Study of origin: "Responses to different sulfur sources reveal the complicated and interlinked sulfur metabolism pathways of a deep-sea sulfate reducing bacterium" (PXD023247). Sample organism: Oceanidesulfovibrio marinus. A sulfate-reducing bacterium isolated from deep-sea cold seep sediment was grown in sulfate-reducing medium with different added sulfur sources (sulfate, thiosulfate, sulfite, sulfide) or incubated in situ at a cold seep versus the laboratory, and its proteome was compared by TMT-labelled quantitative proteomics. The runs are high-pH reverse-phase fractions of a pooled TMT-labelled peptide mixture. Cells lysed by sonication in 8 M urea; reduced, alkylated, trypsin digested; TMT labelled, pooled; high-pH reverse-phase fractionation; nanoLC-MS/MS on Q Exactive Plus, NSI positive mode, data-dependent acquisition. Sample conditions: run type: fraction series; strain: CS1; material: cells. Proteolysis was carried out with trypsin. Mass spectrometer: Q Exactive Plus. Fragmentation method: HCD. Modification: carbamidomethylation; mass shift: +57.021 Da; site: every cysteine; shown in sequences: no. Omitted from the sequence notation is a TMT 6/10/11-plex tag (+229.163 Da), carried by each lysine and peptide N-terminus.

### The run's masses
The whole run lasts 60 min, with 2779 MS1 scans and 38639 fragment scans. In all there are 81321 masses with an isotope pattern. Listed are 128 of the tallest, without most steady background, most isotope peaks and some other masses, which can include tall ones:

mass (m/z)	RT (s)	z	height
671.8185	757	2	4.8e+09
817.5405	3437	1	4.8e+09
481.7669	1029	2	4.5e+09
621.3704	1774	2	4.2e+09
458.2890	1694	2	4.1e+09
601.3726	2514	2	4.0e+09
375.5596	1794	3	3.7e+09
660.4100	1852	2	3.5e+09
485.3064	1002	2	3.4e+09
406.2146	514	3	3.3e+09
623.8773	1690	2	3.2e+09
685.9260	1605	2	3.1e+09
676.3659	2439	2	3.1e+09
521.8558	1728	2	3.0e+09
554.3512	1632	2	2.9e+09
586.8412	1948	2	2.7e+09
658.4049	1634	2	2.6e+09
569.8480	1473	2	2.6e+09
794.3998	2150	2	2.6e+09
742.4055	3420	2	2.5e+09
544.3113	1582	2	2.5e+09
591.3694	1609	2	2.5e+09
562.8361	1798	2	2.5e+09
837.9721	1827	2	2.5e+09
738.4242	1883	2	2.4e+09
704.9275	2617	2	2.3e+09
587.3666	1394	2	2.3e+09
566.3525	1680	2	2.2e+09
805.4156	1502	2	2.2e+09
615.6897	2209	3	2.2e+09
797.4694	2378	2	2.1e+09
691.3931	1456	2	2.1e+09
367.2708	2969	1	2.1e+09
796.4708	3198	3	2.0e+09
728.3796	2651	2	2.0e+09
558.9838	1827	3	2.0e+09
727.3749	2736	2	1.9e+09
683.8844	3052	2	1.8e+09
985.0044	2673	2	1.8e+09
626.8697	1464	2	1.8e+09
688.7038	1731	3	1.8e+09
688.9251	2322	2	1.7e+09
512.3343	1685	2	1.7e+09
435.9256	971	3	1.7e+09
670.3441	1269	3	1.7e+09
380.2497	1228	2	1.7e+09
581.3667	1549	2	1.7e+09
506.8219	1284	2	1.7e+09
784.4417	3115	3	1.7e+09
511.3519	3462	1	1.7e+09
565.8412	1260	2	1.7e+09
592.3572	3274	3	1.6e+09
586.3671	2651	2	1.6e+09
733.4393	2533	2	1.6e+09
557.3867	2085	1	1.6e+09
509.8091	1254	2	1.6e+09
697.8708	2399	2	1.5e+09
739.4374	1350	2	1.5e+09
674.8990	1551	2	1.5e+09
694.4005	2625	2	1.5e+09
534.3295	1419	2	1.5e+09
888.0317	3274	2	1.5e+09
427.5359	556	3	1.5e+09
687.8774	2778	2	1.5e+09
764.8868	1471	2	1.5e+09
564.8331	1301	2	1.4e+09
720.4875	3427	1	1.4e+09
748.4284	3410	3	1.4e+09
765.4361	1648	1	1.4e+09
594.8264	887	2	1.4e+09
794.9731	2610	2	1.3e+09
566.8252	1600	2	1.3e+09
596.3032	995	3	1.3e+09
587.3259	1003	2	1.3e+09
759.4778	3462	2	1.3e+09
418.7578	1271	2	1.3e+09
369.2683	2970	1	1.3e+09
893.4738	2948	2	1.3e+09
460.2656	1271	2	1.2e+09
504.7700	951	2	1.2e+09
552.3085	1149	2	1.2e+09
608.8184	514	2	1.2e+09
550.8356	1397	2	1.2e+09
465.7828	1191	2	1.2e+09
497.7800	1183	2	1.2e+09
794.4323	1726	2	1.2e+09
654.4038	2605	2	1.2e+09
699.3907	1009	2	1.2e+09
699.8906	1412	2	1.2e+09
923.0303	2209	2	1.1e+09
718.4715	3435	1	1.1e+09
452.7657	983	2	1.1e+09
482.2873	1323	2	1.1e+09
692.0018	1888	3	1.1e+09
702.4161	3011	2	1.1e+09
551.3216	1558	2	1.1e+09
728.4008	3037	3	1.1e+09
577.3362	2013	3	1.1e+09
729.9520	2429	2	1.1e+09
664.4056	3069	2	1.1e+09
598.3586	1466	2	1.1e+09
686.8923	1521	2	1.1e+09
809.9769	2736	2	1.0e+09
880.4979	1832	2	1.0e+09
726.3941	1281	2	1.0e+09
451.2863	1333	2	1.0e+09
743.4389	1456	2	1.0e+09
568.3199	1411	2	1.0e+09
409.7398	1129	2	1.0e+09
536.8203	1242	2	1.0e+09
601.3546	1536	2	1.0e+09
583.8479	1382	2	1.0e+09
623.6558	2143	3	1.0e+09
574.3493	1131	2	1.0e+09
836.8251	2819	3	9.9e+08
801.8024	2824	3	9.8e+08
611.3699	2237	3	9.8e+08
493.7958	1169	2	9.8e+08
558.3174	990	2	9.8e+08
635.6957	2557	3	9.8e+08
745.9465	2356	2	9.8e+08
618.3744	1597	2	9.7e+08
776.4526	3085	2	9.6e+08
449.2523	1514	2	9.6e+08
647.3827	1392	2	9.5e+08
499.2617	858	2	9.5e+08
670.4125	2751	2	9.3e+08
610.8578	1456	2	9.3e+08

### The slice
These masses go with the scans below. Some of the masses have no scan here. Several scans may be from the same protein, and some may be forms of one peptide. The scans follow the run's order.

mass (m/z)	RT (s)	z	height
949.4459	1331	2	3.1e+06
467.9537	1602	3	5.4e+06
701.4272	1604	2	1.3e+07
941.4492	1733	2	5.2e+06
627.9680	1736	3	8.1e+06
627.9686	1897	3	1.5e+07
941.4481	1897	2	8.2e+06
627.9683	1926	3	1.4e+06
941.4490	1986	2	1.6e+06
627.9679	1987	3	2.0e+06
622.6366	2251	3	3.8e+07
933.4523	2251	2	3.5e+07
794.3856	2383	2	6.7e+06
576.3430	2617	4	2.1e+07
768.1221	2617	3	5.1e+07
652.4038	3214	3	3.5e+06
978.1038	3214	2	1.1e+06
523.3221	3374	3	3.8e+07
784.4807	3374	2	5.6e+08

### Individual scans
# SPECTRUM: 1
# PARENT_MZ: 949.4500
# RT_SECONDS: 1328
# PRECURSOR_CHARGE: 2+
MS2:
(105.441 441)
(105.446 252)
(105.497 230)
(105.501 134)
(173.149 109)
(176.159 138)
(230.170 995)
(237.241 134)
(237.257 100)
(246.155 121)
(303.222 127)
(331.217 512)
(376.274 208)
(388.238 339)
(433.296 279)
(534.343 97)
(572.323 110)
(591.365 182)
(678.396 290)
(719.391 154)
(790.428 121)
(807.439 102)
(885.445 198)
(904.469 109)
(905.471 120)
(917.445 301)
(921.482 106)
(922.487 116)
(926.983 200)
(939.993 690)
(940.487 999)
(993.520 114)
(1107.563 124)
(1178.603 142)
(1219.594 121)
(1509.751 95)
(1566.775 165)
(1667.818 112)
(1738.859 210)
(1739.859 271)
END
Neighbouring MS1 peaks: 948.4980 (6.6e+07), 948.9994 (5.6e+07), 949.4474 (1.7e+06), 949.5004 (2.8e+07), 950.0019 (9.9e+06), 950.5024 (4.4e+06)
Fragment annotation: tag ion 230.170; y2+ 246.155; prec-CH4SO++ 917.445
Plausible peptides: {"M[Oxidation]AVVEGDLM[Oxidation]TDNDAR": "60%"}
Source protein: Hydrogenase accessory protein HypB (hypB, A0A6P1ZDI0), if the peptide is right
Another precursor seems to contribute: TGPSFANANESGTGK (2+, m/z 948.50): y1+ 376.274; b2+ 388.238; y2+ 433.296; y3+ 534.343; b4+ 572.323; y4+ 591.365; y5+ 678.396; b5+ 719.391; b6+ 790.428; y6+ 807.439; b7+ 904.469; y7+ 921.482

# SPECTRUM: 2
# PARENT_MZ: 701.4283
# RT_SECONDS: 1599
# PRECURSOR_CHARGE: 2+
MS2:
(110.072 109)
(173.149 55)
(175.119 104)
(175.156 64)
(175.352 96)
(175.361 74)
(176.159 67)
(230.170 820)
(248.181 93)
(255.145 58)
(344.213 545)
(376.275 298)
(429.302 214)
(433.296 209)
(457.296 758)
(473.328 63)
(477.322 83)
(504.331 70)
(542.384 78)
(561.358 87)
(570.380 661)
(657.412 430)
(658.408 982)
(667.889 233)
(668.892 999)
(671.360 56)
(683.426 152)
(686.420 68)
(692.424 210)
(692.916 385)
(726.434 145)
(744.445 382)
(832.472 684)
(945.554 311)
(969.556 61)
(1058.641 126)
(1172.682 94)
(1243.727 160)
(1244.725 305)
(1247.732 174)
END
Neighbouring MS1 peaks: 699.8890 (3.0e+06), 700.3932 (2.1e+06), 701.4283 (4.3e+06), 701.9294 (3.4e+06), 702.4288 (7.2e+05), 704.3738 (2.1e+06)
Fragment annotation: tag ion 230.170; b1+ 344.213; y1+ 376.275; a2+ 429.302; y2+ 433.296; b2+ 457.296; y3+ 504.331; a3+ 542.384; y4+ 561.358; b3+ 570.380; b4+ 657.412; y5+ 658.408; prec-H2O++ 692.424; prec-NH3++ 692.916; b5-H2O+ 726.434; b5+ 744.445; y7+ 832.472; y8+ 945.554; b8+ 969.556; y9+ 1058.641
Plausible peptides: {"NLISSPGAGK": "99%"}
Source protein: Hydrogenase accessory protein HypB (hypB, A0A6P1ZDI0)

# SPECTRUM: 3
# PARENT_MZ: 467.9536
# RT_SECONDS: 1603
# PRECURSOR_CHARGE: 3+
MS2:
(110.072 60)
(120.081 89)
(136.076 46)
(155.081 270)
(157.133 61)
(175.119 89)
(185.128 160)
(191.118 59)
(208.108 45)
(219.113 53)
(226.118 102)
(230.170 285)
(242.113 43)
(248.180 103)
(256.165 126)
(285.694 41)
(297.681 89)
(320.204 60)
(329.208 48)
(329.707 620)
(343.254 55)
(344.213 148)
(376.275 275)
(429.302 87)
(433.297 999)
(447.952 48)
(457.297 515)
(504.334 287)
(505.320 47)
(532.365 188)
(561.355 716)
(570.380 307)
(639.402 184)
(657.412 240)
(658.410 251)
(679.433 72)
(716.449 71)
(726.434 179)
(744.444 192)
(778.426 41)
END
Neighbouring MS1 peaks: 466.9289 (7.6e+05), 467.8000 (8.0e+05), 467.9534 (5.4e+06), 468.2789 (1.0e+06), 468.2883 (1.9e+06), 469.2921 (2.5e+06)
The same neutral mass as scan 2, in a different charge state and at about the same time. Recurring here: that scan's b3+, b4+, b5+, y1+, y2+, y3+, y4+ and y5+.
Fragment annotation: internal PG 155.081; internal PGA 226.118; tag ion 230.170; internal SPG 242.113; y5++ 329.707; b1+ 344.213; y1+ 376.275; a2+ 429.302; y2+ 433.297; b2+ 457.297; y3+ 504.334; y4+ 561.355; b3+ 570.380; b4-H2O+ 639.402; b4+ 657.412; y5+ 658.410; a5+ 716.449; b5-H2O+ 726.434; b5+ 744.444
Plausible peptides: {"NLISSPGAGK": "99%"}
Source protein: Hydrogenase accessory protein HypB (hypB, A0A6P1ZDI0)

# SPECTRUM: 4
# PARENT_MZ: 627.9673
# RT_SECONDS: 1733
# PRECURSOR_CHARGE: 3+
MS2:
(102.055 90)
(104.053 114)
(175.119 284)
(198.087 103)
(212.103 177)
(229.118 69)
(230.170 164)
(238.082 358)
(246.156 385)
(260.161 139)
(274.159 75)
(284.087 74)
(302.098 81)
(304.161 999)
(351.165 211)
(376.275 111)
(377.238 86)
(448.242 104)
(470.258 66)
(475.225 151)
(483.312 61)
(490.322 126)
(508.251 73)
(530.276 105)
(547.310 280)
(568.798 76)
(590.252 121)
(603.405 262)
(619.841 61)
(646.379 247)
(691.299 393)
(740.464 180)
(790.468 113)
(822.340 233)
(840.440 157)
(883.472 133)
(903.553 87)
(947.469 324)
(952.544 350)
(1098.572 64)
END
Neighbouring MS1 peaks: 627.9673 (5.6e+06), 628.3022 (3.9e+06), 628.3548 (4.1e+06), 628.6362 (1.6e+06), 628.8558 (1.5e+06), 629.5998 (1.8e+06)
Fragment annotation: Imm-E 102.055; Imm-M 104.053; y1+ 175.119; tag ion 230.170; y2+ 246.156; internal EGD-H2O 284.087; internal EGD 302.098; b2+ 448.242; y4+ 475.225; b3-CH4SO+ 483.312; b3+ 547.310; y5+ 590.252; b4+ 646.379; y6+ 691.299; y7+ 822.340; b7-CH4SO+ 883.472; b7+ 947.469
Plausible peptides: {"M[Oxidation]AVVEGDLMTDNDAR": "99%"}
Source protein: Hydrogenase accessory protein HypB (hypB, A0A6P1ZDI0)

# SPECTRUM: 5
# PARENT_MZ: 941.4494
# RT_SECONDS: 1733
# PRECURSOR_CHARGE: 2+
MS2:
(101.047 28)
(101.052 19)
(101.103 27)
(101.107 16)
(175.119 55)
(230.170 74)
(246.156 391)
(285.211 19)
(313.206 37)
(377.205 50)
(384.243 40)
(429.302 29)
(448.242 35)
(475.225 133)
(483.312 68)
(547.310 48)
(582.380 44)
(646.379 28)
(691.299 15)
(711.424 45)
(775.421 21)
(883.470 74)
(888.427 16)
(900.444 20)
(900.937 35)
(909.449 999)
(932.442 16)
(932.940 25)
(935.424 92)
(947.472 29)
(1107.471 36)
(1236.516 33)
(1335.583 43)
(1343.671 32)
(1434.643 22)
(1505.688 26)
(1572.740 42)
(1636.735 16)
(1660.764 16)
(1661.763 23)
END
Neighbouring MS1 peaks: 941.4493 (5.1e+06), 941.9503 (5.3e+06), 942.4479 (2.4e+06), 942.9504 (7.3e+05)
The same neutral mass as scan 4, at another charge and at about the same time. Recurring here: that scan's b2+, b3+, b4+, b7+, y1+, y2+, y4+ and y6+.
Fragment annotation: y1+ 175.119; tag ion 230.170; y2+ 246.156; b1+ 377.205; b2-CH4SO+ 384.243; b2+ 448.242; y4+ 475.225; b3-CH4SO+ 483.312; b3+ 547.310; b4-CH4SO+ 582.380; b4+ 646.379; y6+ 691.299; b5-CH4SO+ 711.424; b5+ 775.421; b7-CH4SO+ 883.470; prec-CH4SO++ 909.449; prec-H2O++ 932.442; prec-NH3++ 932.940; y8+ 935.424; b7+ 947.472; y10+ 1107.471; y11+ 1236.516; y12+ 1335.583; b11-CH4SO+ 1343.671; y13+ 1434.643; y14+ 1505.688; b13-CH4SO+ 1572.740; b13+ 1636.735
Plausible peptides: {"M[Oxidation]AVVEGDLMTDNDAR": "99%"}
Source protein: Hydrogenase accessory protein HypB (hypB, A0A6P1ZDI0)

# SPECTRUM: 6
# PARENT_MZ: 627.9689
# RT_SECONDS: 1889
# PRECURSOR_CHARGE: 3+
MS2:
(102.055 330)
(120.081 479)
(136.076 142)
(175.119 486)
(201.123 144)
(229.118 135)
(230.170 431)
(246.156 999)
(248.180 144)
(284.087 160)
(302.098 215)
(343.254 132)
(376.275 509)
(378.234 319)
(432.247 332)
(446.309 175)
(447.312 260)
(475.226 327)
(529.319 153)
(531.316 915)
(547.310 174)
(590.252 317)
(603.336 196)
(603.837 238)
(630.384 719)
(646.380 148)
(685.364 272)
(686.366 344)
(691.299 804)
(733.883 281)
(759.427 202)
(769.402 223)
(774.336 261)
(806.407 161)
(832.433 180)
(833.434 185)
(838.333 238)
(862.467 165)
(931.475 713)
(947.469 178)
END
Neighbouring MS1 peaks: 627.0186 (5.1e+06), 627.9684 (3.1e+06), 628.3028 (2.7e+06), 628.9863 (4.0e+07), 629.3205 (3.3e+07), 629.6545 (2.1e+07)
The same neutral mass as scan 5, in a different charge state, but 3 min later. A modification may sit on another residue here, which would move the fragments between the two sites. Shared peaks include that scan's y1+, y2+, y4+ and y6+.
Fragment annotation: Imm-E 102.055; y1+ 175.119; internal VE-CO 201.123; internal VE 229.118; tag ion 230.170; y2+ 246.156; internal EGD-H2O 284.087; internal EGD 302.098; b2+ 432.247; y4+ 475.226; b3+ 531.316; y5+ 590.252; b4+ 630.384; y6+ 691.299; b5+ 759.427; y7-CH4SO+ 774.336; y7+ 838.333; b7+ 931.475
Plausible peptides: {"MAVVEGDLM[Oxidation]TDNDAR": "99%"}
Source protein: Hydrogenase accessory protein HypB (hypB, A0A6P1ZDI0)

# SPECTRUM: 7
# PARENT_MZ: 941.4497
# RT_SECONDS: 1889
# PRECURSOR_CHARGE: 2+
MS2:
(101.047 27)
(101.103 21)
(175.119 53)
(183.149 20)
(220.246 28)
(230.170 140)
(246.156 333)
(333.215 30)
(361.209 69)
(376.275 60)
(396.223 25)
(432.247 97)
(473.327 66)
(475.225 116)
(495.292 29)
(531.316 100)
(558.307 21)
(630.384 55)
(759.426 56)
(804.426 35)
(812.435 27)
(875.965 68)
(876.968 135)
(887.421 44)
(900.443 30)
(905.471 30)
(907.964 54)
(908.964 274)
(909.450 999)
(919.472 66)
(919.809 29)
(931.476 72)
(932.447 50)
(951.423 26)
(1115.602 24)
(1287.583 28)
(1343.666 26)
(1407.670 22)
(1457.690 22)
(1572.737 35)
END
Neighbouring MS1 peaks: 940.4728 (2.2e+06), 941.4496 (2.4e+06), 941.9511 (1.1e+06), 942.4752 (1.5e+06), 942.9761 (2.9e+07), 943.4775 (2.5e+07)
Same neutral mass as scan 6, in a different charge state and at about the same time. The peaks in common include scan 6's b2+, b3+, b4+, b5+, b7+, y1+, y2+ and y4+.
Fragment annotation: y1+ 175.119; tag ion 230.170; y2+ 246.156; a1+ 333.215; b1+ 361.209; b2+ 432.247; y4+ 475.225; b3+ 531.316; b4+ 630.384; b5+ 759.426; y8-CH4SO+ 887.421; prec-CH4SO++ 909.450; b7+ 931.476; prec-H2O++ 932.447; y8+ 951.423; y12-CH4SO+ 1287.583; b11-CH4SO+ 1343.666; b11+ 1407.670; y14-CH4SO+ 1457.690; b13-CH4SO+ 1572.737
Plausible peptides: {"MAVVEGDLM[Oxidation]TDNDAR": "99%"}
Source protein: Hydrogenase accessory protein HypB (hypB, A0A6P1ZDI0)

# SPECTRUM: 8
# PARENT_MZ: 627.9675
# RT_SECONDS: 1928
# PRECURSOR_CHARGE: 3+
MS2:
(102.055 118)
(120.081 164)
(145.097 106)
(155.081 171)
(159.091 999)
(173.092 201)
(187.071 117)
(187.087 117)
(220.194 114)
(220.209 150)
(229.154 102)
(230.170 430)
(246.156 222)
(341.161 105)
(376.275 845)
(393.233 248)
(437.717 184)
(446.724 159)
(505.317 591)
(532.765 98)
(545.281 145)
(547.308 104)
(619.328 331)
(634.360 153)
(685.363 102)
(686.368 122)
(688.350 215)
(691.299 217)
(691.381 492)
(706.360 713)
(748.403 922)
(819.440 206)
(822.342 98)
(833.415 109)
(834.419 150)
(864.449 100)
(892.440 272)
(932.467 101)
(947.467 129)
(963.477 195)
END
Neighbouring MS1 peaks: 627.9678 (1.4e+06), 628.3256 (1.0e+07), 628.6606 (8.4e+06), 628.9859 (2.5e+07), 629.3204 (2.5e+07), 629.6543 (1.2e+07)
Same precursor as scan 4, but 3 min later. Recurring here: scan 4's b3+, b7+, y2+, y6+ and y7+.
Fragment annotation: Imm-E 102.055; tag ion 230.170; y2+ 246.156; b3+ 547.308; y6+ 691.299; y7+ 822.342; b7+ 947.467
Plausible peptides: {"M[Oxidation]AVVEGDLMTDNDAR": "90%"}
Source protein: Hydrogenase accessory protein HypB (hypB, A0A6P1ZDI0)
Another precursor seems to contribute: YPESWATAGGEEK (3+, m/z 628.33): y1+ 376.275; y2+ 505.317; b3+ 619.328; y3+ 634.360; y4+ 691.381; b4+ 706.360; y5+ 748.403; y6+ 819.440; b5+ 892.440; b6+ 963.477

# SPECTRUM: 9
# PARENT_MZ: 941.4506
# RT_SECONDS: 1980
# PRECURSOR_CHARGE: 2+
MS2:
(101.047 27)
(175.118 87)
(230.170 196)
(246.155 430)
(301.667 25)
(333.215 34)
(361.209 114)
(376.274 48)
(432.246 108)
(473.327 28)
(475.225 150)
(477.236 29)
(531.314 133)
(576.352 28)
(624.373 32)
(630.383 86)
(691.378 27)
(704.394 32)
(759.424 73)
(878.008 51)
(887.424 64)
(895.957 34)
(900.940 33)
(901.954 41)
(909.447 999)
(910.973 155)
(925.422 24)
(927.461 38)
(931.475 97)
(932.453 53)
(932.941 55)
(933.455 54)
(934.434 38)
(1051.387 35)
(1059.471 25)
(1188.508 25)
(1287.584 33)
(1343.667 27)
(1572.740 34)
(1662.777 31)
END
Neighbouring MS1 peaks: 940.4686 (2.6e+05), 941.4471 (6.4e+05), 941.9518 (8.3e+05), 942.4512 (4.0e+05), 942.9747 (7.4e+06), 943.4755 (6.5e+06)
The same neutral mass as scan 6, in a different charge state, but 2 min later. Recurring here: scan 6's b2+, b3+, b4+, b5+, b7+, y1+, y2+ and y4+.
Fragment annotation: y1+ 175.118; tag ion 230.170; y2+ 246.155; a1+ 333.215; b1+ 361.209; b2+ 432.246; y4+ 475.225; b3+ 531.314; b4+ 630.383; b5+ 759.424; y8-CH4SO+ 887.424; prec-CH4SO++ 909.447; b7+ 931.475; y10-CH4SO+ 1059.471; y11-CH4SO+ 1188.508; y12-CH4SO+ 1287.584; b11-CH4SO+ 1343.667; b13-CH4SO+ 1572.740
Plausible peptides: {"MAVVEGDLM[Oxidation]TDNDAR": "99%"}
Source protein: Hydrogenase accessory protein HypB (hypB, A0A6P1ZDI0)

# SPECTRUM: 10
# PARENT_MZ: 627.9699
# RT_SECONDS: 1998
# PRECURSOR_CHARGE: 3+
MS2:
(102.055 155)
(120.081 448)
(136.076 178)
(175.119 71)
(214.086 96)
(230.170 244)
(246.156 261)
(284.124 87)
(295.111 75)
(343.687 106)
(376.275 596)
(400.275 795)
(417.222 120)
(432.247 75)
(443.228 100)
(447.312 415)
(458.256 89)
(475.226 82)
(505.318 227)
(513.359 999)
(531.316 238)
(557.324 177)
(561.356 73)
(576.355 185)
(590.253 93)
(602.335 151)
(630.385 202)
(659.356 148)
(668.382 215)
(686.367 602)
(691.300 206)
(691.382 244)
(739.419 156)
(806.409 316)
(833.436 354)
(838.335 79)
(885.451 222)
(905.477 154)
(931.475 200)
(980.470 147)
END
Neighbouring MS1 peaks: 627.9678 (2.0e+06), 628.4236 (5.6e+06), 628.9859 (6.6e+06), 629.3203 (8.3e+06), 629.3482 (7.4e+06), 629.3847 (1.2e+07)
Same neutral mass as scan 9, in a different charge state and at about the same time. Shared peaks include scan 9's b2+, b3+, b4+, b7+, y1+, y2+ and y4+.
Fragment annotation: Imm-E 102.055; y1+ 175.119; tag ion 230.170; y2+ 246.156; b2+ 432.247; y4+ 475.226; b3+ 531.316; y5+ 590.253; b4+ 630.385; y6+ 691.300; y7+ 838.335; b7+ 931.475
Plausible peptides: {"MAVVEGDLM[Oxidation]TDNDAR": "99%"}
Source protein: Hydrogenase accessory protein HypB (hypB, A0A6P1ZDI0)

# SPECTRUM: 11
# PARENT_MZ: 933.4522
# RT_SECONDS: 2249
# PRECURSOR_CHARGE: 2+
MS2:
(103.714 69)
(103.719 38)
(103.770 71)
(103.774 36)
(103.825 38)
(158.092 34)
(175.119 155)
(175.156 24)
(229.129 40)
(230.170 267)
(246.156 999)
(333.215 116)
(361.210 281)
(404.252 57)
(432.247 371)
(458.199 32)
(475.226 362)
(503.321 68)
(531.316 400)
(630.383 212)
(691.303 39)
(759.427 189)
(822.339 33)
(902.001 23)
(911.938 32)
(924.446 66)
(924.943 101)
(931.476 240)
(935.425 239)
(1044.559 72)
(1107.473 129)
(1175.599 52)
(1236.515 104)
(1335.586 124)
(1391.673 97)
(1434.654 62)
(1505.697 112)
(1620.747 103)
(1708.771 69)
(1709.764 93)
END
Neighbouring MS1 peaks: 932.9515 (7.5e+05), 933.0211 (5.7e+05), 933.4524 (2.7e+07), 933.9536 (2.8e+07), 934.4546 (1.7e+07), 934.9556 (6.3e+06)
Compared with scan 4, this peptide measures about 15.99 Da lighter. Shared peaks include that scan's y1+, y2+, y4+, y6+ and y7+. Moved by the same mass: that scan's b2+ to 432.247, b3+ to 531.316, b4+ to 630.383, b7+ to 931.476.
Fragment annotation: y1-NH3+ 158.092; y1+ 175.119; y2-NH3+ 229.129; tag ion 230.170; y2+ 246.156; a1+ 333.215; b1+ 361.210; a2+ 404.252; b2+ 432.247; y4-NH3+ 458.199; y4+ 475.226; a3+ 503.321; b3+ 531.316; b4+ 630.383; y6+ 691.303; b5+ 759.427; y7+ 822.339; prec-H2O++ 924.446; prec-NH3++ 924.943; b7+ 931.476; y8+ 935.425; b8+ 1044.559; y10+ 1107.473; b9+ 1175.599; y11+ 1236.515; y12+ 1335.586; b11+ 1391.673; y13+ 1434.654; b13+ 1620.747
Plausible peptides: {"MAVVEGDLMTDNDAR": "99%"}
Source protein: Hydrogenase accessory protein HypB (hypB, A0A6P1ZDI0)

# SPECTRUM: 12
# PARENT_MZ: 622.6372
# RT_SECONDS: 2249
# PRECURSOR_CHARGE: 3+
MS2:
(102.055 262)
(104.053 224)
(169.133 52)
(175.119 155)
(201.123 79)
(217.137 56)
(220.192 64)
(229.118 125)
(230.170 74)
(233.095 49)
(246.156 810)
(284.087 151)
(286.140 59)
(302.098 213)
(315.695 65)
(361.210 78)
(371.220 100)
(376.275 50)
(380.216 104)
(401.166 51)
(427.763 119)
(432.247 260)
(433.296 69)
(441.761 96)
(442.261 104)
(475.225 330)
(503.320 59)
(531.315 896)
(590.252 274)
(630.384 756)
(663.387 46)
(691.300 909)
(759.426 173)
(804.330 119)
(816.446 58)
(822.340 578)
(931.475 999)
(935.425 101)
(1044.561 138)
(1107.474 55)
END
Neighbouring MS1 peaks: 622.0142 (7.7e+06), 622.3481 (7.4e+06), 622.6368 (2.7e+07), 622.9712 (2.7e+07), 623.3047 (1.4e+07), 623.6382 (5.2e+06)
The same neutral mass as scan 11, in a different charge state and at about the same time. Recurring here: scan 11's b8+, y1+, y2+, y4+, y6+, y7+, y8+ and y10+.
Fragment annotation: Imm-E 102.055; Imm-M 104.053; y1+ 175.119; internal VE-CO 201.123; internal VE 229.118; tag ion 230.170; internal MT 233.095; y2+ 246.156; internal EGD-H2O 284.087; internal VEG 286.140; internal EGD 302.098; b1+ 361.210; internal VEGD 401.166; b2+ 432.247; y4+ 475.225; a3+ 503.320; b3+ 531.315; y5+ 590.252; b4+ 630.384; y6+ 691.300; b5+ 759.426; y7-H2O+ 804.330; b6+ 816.446; y7+ 822.340; b7+ 931.475; y8+ 935.425; b8+ 1044.561; y10+ 1107.474
Plausible peptides: {"MAVVEGDLMTDNDAR": "99%"}
Source protein: Hydrogenase accessory protein HypB (hypB, A0A6P1ZDI0)

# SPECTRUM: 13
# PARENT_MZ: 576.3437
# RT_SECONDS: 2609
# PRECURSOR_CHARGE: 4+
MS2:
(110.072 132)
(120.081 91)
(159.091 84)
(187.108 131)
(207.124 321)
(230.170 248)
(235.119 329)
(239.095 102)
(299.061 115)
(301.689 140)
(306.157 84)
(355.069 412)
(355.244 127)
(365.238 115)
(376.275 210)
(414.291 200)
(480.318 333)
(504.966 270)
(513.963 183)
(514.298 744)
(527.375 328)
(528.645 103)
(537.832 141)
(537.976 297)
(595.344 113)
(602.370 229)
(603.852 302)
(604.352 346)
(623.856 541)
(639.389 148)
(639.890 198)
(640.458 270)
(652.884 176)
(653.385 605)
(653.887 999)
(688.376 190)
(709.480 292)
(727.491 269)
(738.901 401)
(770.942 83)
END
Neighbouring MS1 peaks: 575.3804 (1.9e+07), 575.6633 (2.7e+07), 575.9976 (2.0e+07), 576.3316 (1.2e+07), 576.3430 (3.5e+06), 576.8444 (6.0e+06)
Fragment annotation: tag ion 230.170; y3++ 301.689; y1+ 376.275; b2+ 414.291; y4++ 480.318; b3+ 527.375; y5++ 537.832; y6++ 595.344; y3+ 602.370; y7++ 623.856; b4+ 640.458; y8++ 688.376; b5-H2O+ 709.480; b5+ 727.491; y9++ 738.901
Plausible peptides: {"IALLSVTEGDDKPEK": "99%"}
Source protein: Hydrogenase accessory protein HypB (hypB, A0A6P1ZDI0)

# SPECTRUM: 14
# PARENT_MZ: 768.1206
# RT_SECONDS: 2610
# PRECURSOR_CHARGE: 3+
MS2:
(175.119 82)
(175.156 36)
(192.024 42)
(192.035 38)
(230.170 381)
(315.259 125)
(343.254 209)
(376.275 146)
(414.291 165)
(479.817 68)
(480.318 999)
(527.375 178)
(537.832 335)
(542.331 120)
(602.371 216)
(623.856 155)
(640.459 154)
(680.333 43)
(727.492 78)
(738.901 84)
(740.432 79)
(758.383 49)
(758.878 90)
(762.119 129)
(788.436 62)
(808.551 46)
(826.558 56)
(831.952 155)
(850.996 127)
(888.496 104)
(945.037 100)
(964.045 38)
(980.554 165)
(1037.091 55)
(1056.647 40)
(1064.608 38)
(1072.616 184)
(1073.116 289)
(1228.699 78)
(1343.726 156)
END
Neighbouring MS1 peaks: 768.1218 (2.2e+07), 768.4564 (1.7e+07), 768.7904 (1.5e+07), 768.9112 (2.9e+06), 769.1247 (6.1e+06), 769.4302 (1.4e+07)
The same neutral mass as scan 13, in a different charge state and at about the same time. Recurring here: that scan's b4+, b5+, y1+, y3+, y4++, y5++, y7++ and y9++.
Fragment annotation: tag ion 230.170; a1+ 315.259; b1+ 343.254; y1+ 376.275; b2+ 414.291; y4++ 480.318; b3+ 527.375; y5++ 537.832; y3+ 602.371; y7++ 623.856; b4+ 640.459; b5+ 727.492; y9++ 738.901; prec-H2O+++ 762.119; y10++ 788.436; b6-H2O+ 808.551; b6+ 826.558; y11++ 831.952; b12++ 850.996; y12++ 888.496; y13++ 945.037; b14++ 964.045; y14++ 980.554; b8+ 1056.647; b10+ 1228.699; b11+ 1343.726
Plausible peptides: {"IALLSVTEGDDKPEK": "99%"}
Source protein: Hydrogenase accessory protein HypB (hypB, A0A6P1ZDI0)

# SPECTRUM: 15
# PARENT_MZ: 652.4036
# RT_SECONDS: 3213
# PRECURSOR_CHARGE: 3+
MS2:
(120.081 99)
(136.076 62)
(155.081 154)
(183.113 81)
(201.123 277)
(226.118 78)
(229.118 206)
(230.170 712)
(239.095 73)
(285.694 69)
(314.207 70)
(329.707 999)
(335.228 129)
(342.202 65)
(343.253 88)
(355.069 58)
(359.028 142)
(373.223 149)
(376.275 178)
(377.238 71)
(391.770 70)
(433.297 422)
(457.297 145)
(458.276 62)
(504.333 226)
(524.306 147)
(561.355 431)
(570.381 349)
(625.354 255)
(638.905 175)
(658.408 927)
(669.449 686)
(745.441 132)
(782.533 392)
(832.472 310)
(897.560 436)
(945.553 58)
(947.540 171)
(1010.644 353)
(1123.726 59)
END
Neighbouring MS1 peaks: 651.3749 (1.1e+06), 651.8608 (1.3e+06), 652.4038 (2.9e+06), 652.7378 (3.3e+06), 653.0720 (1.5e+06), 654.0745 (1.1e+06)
Compared with scan 2, the neutral mass is about 553.35 Da heavier. The peaks in common include that scan's b3+, y1+, y2+, y3+, y4+, y5+, y7+ and y8+. Moved by the same mass: scan 2's b1+ to 897.560 (b6+ here).
Fragment annotation: internal PG 155.081; internal IS-H2O 183.113; internal IS 201.123; internal PGA 226.118; internal LN[Deamidated] 229.118; tag ion 230.170; internal LIS 314.207; y5++ 329.707; internal LN[Deamidated]L 342.202; y6++ 373.223; y1+ 376.275; y2+ 433.297; b2+ 457.297; y3+ 504.333; y4+ 561.355; b3+ 570.381; y5+ 658.408; b4+ 669.449; y6+ 745.441; b5+ 782.533; y7+ 832.472; b6+ 897.560; y8+ 945.553; b7+ 1010.644; b8+ 1123.726
Plausible peptides: {"NILVLN[Deamidated]LISSPGAGK": "99%"}
Source protein: Hydrogenase accessory protein HypB (hypB, A0A6P1ZDI0)

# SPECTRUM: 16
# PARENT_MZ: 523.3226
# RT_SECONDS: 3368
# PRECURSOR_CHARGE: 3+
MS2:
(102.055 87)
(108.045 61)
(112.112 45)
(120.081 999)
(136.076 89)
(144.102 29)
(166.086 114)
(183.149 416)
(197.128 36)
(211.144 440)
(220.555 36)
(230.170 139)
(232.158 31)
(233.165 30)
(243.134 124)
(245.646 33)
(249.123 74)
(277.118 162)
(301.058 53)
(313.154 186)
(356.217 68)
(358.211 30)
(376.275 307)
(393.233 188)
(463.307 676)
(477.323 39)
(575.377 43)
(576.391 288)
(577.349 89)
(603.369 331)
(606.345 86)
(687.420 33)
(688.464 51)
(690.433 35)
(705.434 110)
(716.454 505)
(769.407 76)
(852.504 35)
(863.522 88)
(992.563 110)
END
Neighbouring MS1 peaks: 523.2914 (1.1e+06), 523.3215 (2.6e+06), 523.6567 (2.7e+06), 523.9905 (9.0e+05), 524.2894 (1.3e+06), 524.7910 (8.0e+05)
Fragment annotation: Imm-E 102.055; Imm-F 120.081; Imm-Y 136.076; internal PL-CO 183.149; internal PL 211.144; tag ion 230.170; y2++ 232.158; internal EL 243.134; internal FE-CO 249.123; internal FE 277.118; y1+ 376.275; b1+ 393.233; y2+ 463.307; a3+ 575.377; y3+ 576.391; b3+ 603.369; y4-H2O+ 687.420; a4+ 688.464; y4+ 705.434; b4+ 716.454; y5+ 852.504; b5+ 863.522; b6+ 992.563
Plausible peptides: {"YPLLFELSK": "99%"}
Source protein: Hydrogenase accessory protein HypB (hypB, A0A6P1ZDI0)

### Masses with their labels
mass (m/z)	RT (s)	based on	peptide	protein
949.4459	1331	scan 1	M[Oxidation]AVVEGDLM[Oxidation]TDNDAR (uncertain)	hypB, if the peptide is right
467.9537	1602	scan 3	NLISSPGAGK	hypB
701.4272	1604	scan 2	NLISSPGAGK	hypB
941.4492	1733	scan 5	M[Oxidation]AVVEGDLMTDNDAR	hypB
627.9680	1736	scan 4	M[Oxidation]AVVEGDLMTDNDAR	hypB
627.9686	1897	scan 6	MAVVEGDLM[Oxidation]TDNDAR	hypB
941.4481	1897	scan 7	MAVVEGDLM[Oxidation]TDNDAR	hypB
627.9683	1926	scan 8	M[Oxidation]AVVEGDLMTDNDAR	hypB
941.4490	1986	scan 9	MAVVEGDLM[Oxidation]TDNDAR	hypB
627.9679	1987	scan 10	MAVVEGDLM[Oxidation]TDNDAR	hypB
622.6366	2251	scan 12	MAVVEGDLMTDNDAR	hypB
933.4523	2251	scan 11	MAVVEGDLMTDNDAR	hypB
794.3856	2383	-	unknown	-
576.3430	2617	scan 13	IALLSVTEGDDKPEK	hypB
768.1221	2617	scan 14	IALLSVTEGDDKPEK	hypB
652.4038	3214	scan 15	NILVLN[Deamidated]LISSPGAGK	hypB
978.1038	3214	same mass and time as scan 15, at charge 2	NILVLN[Deamidated]LISSPGAGK	hypB
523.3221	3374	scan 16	YPLLFELSK	hypB
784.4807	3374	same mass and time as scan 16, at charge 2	YPLLFELSK	hypB

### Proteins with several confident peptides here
- Scans 2, 3, 4, 5, 6, 7, 8, 9, 10, 11, 12, 13, 14, 15 and 16: 5 peptides of Hydrogenase accessory protein HypB (hypB, A0A6P1ZDI0). These scans cover residues 28-42, 59-73 and 135-158 of its 221 residues. Scan 1 may belong here too.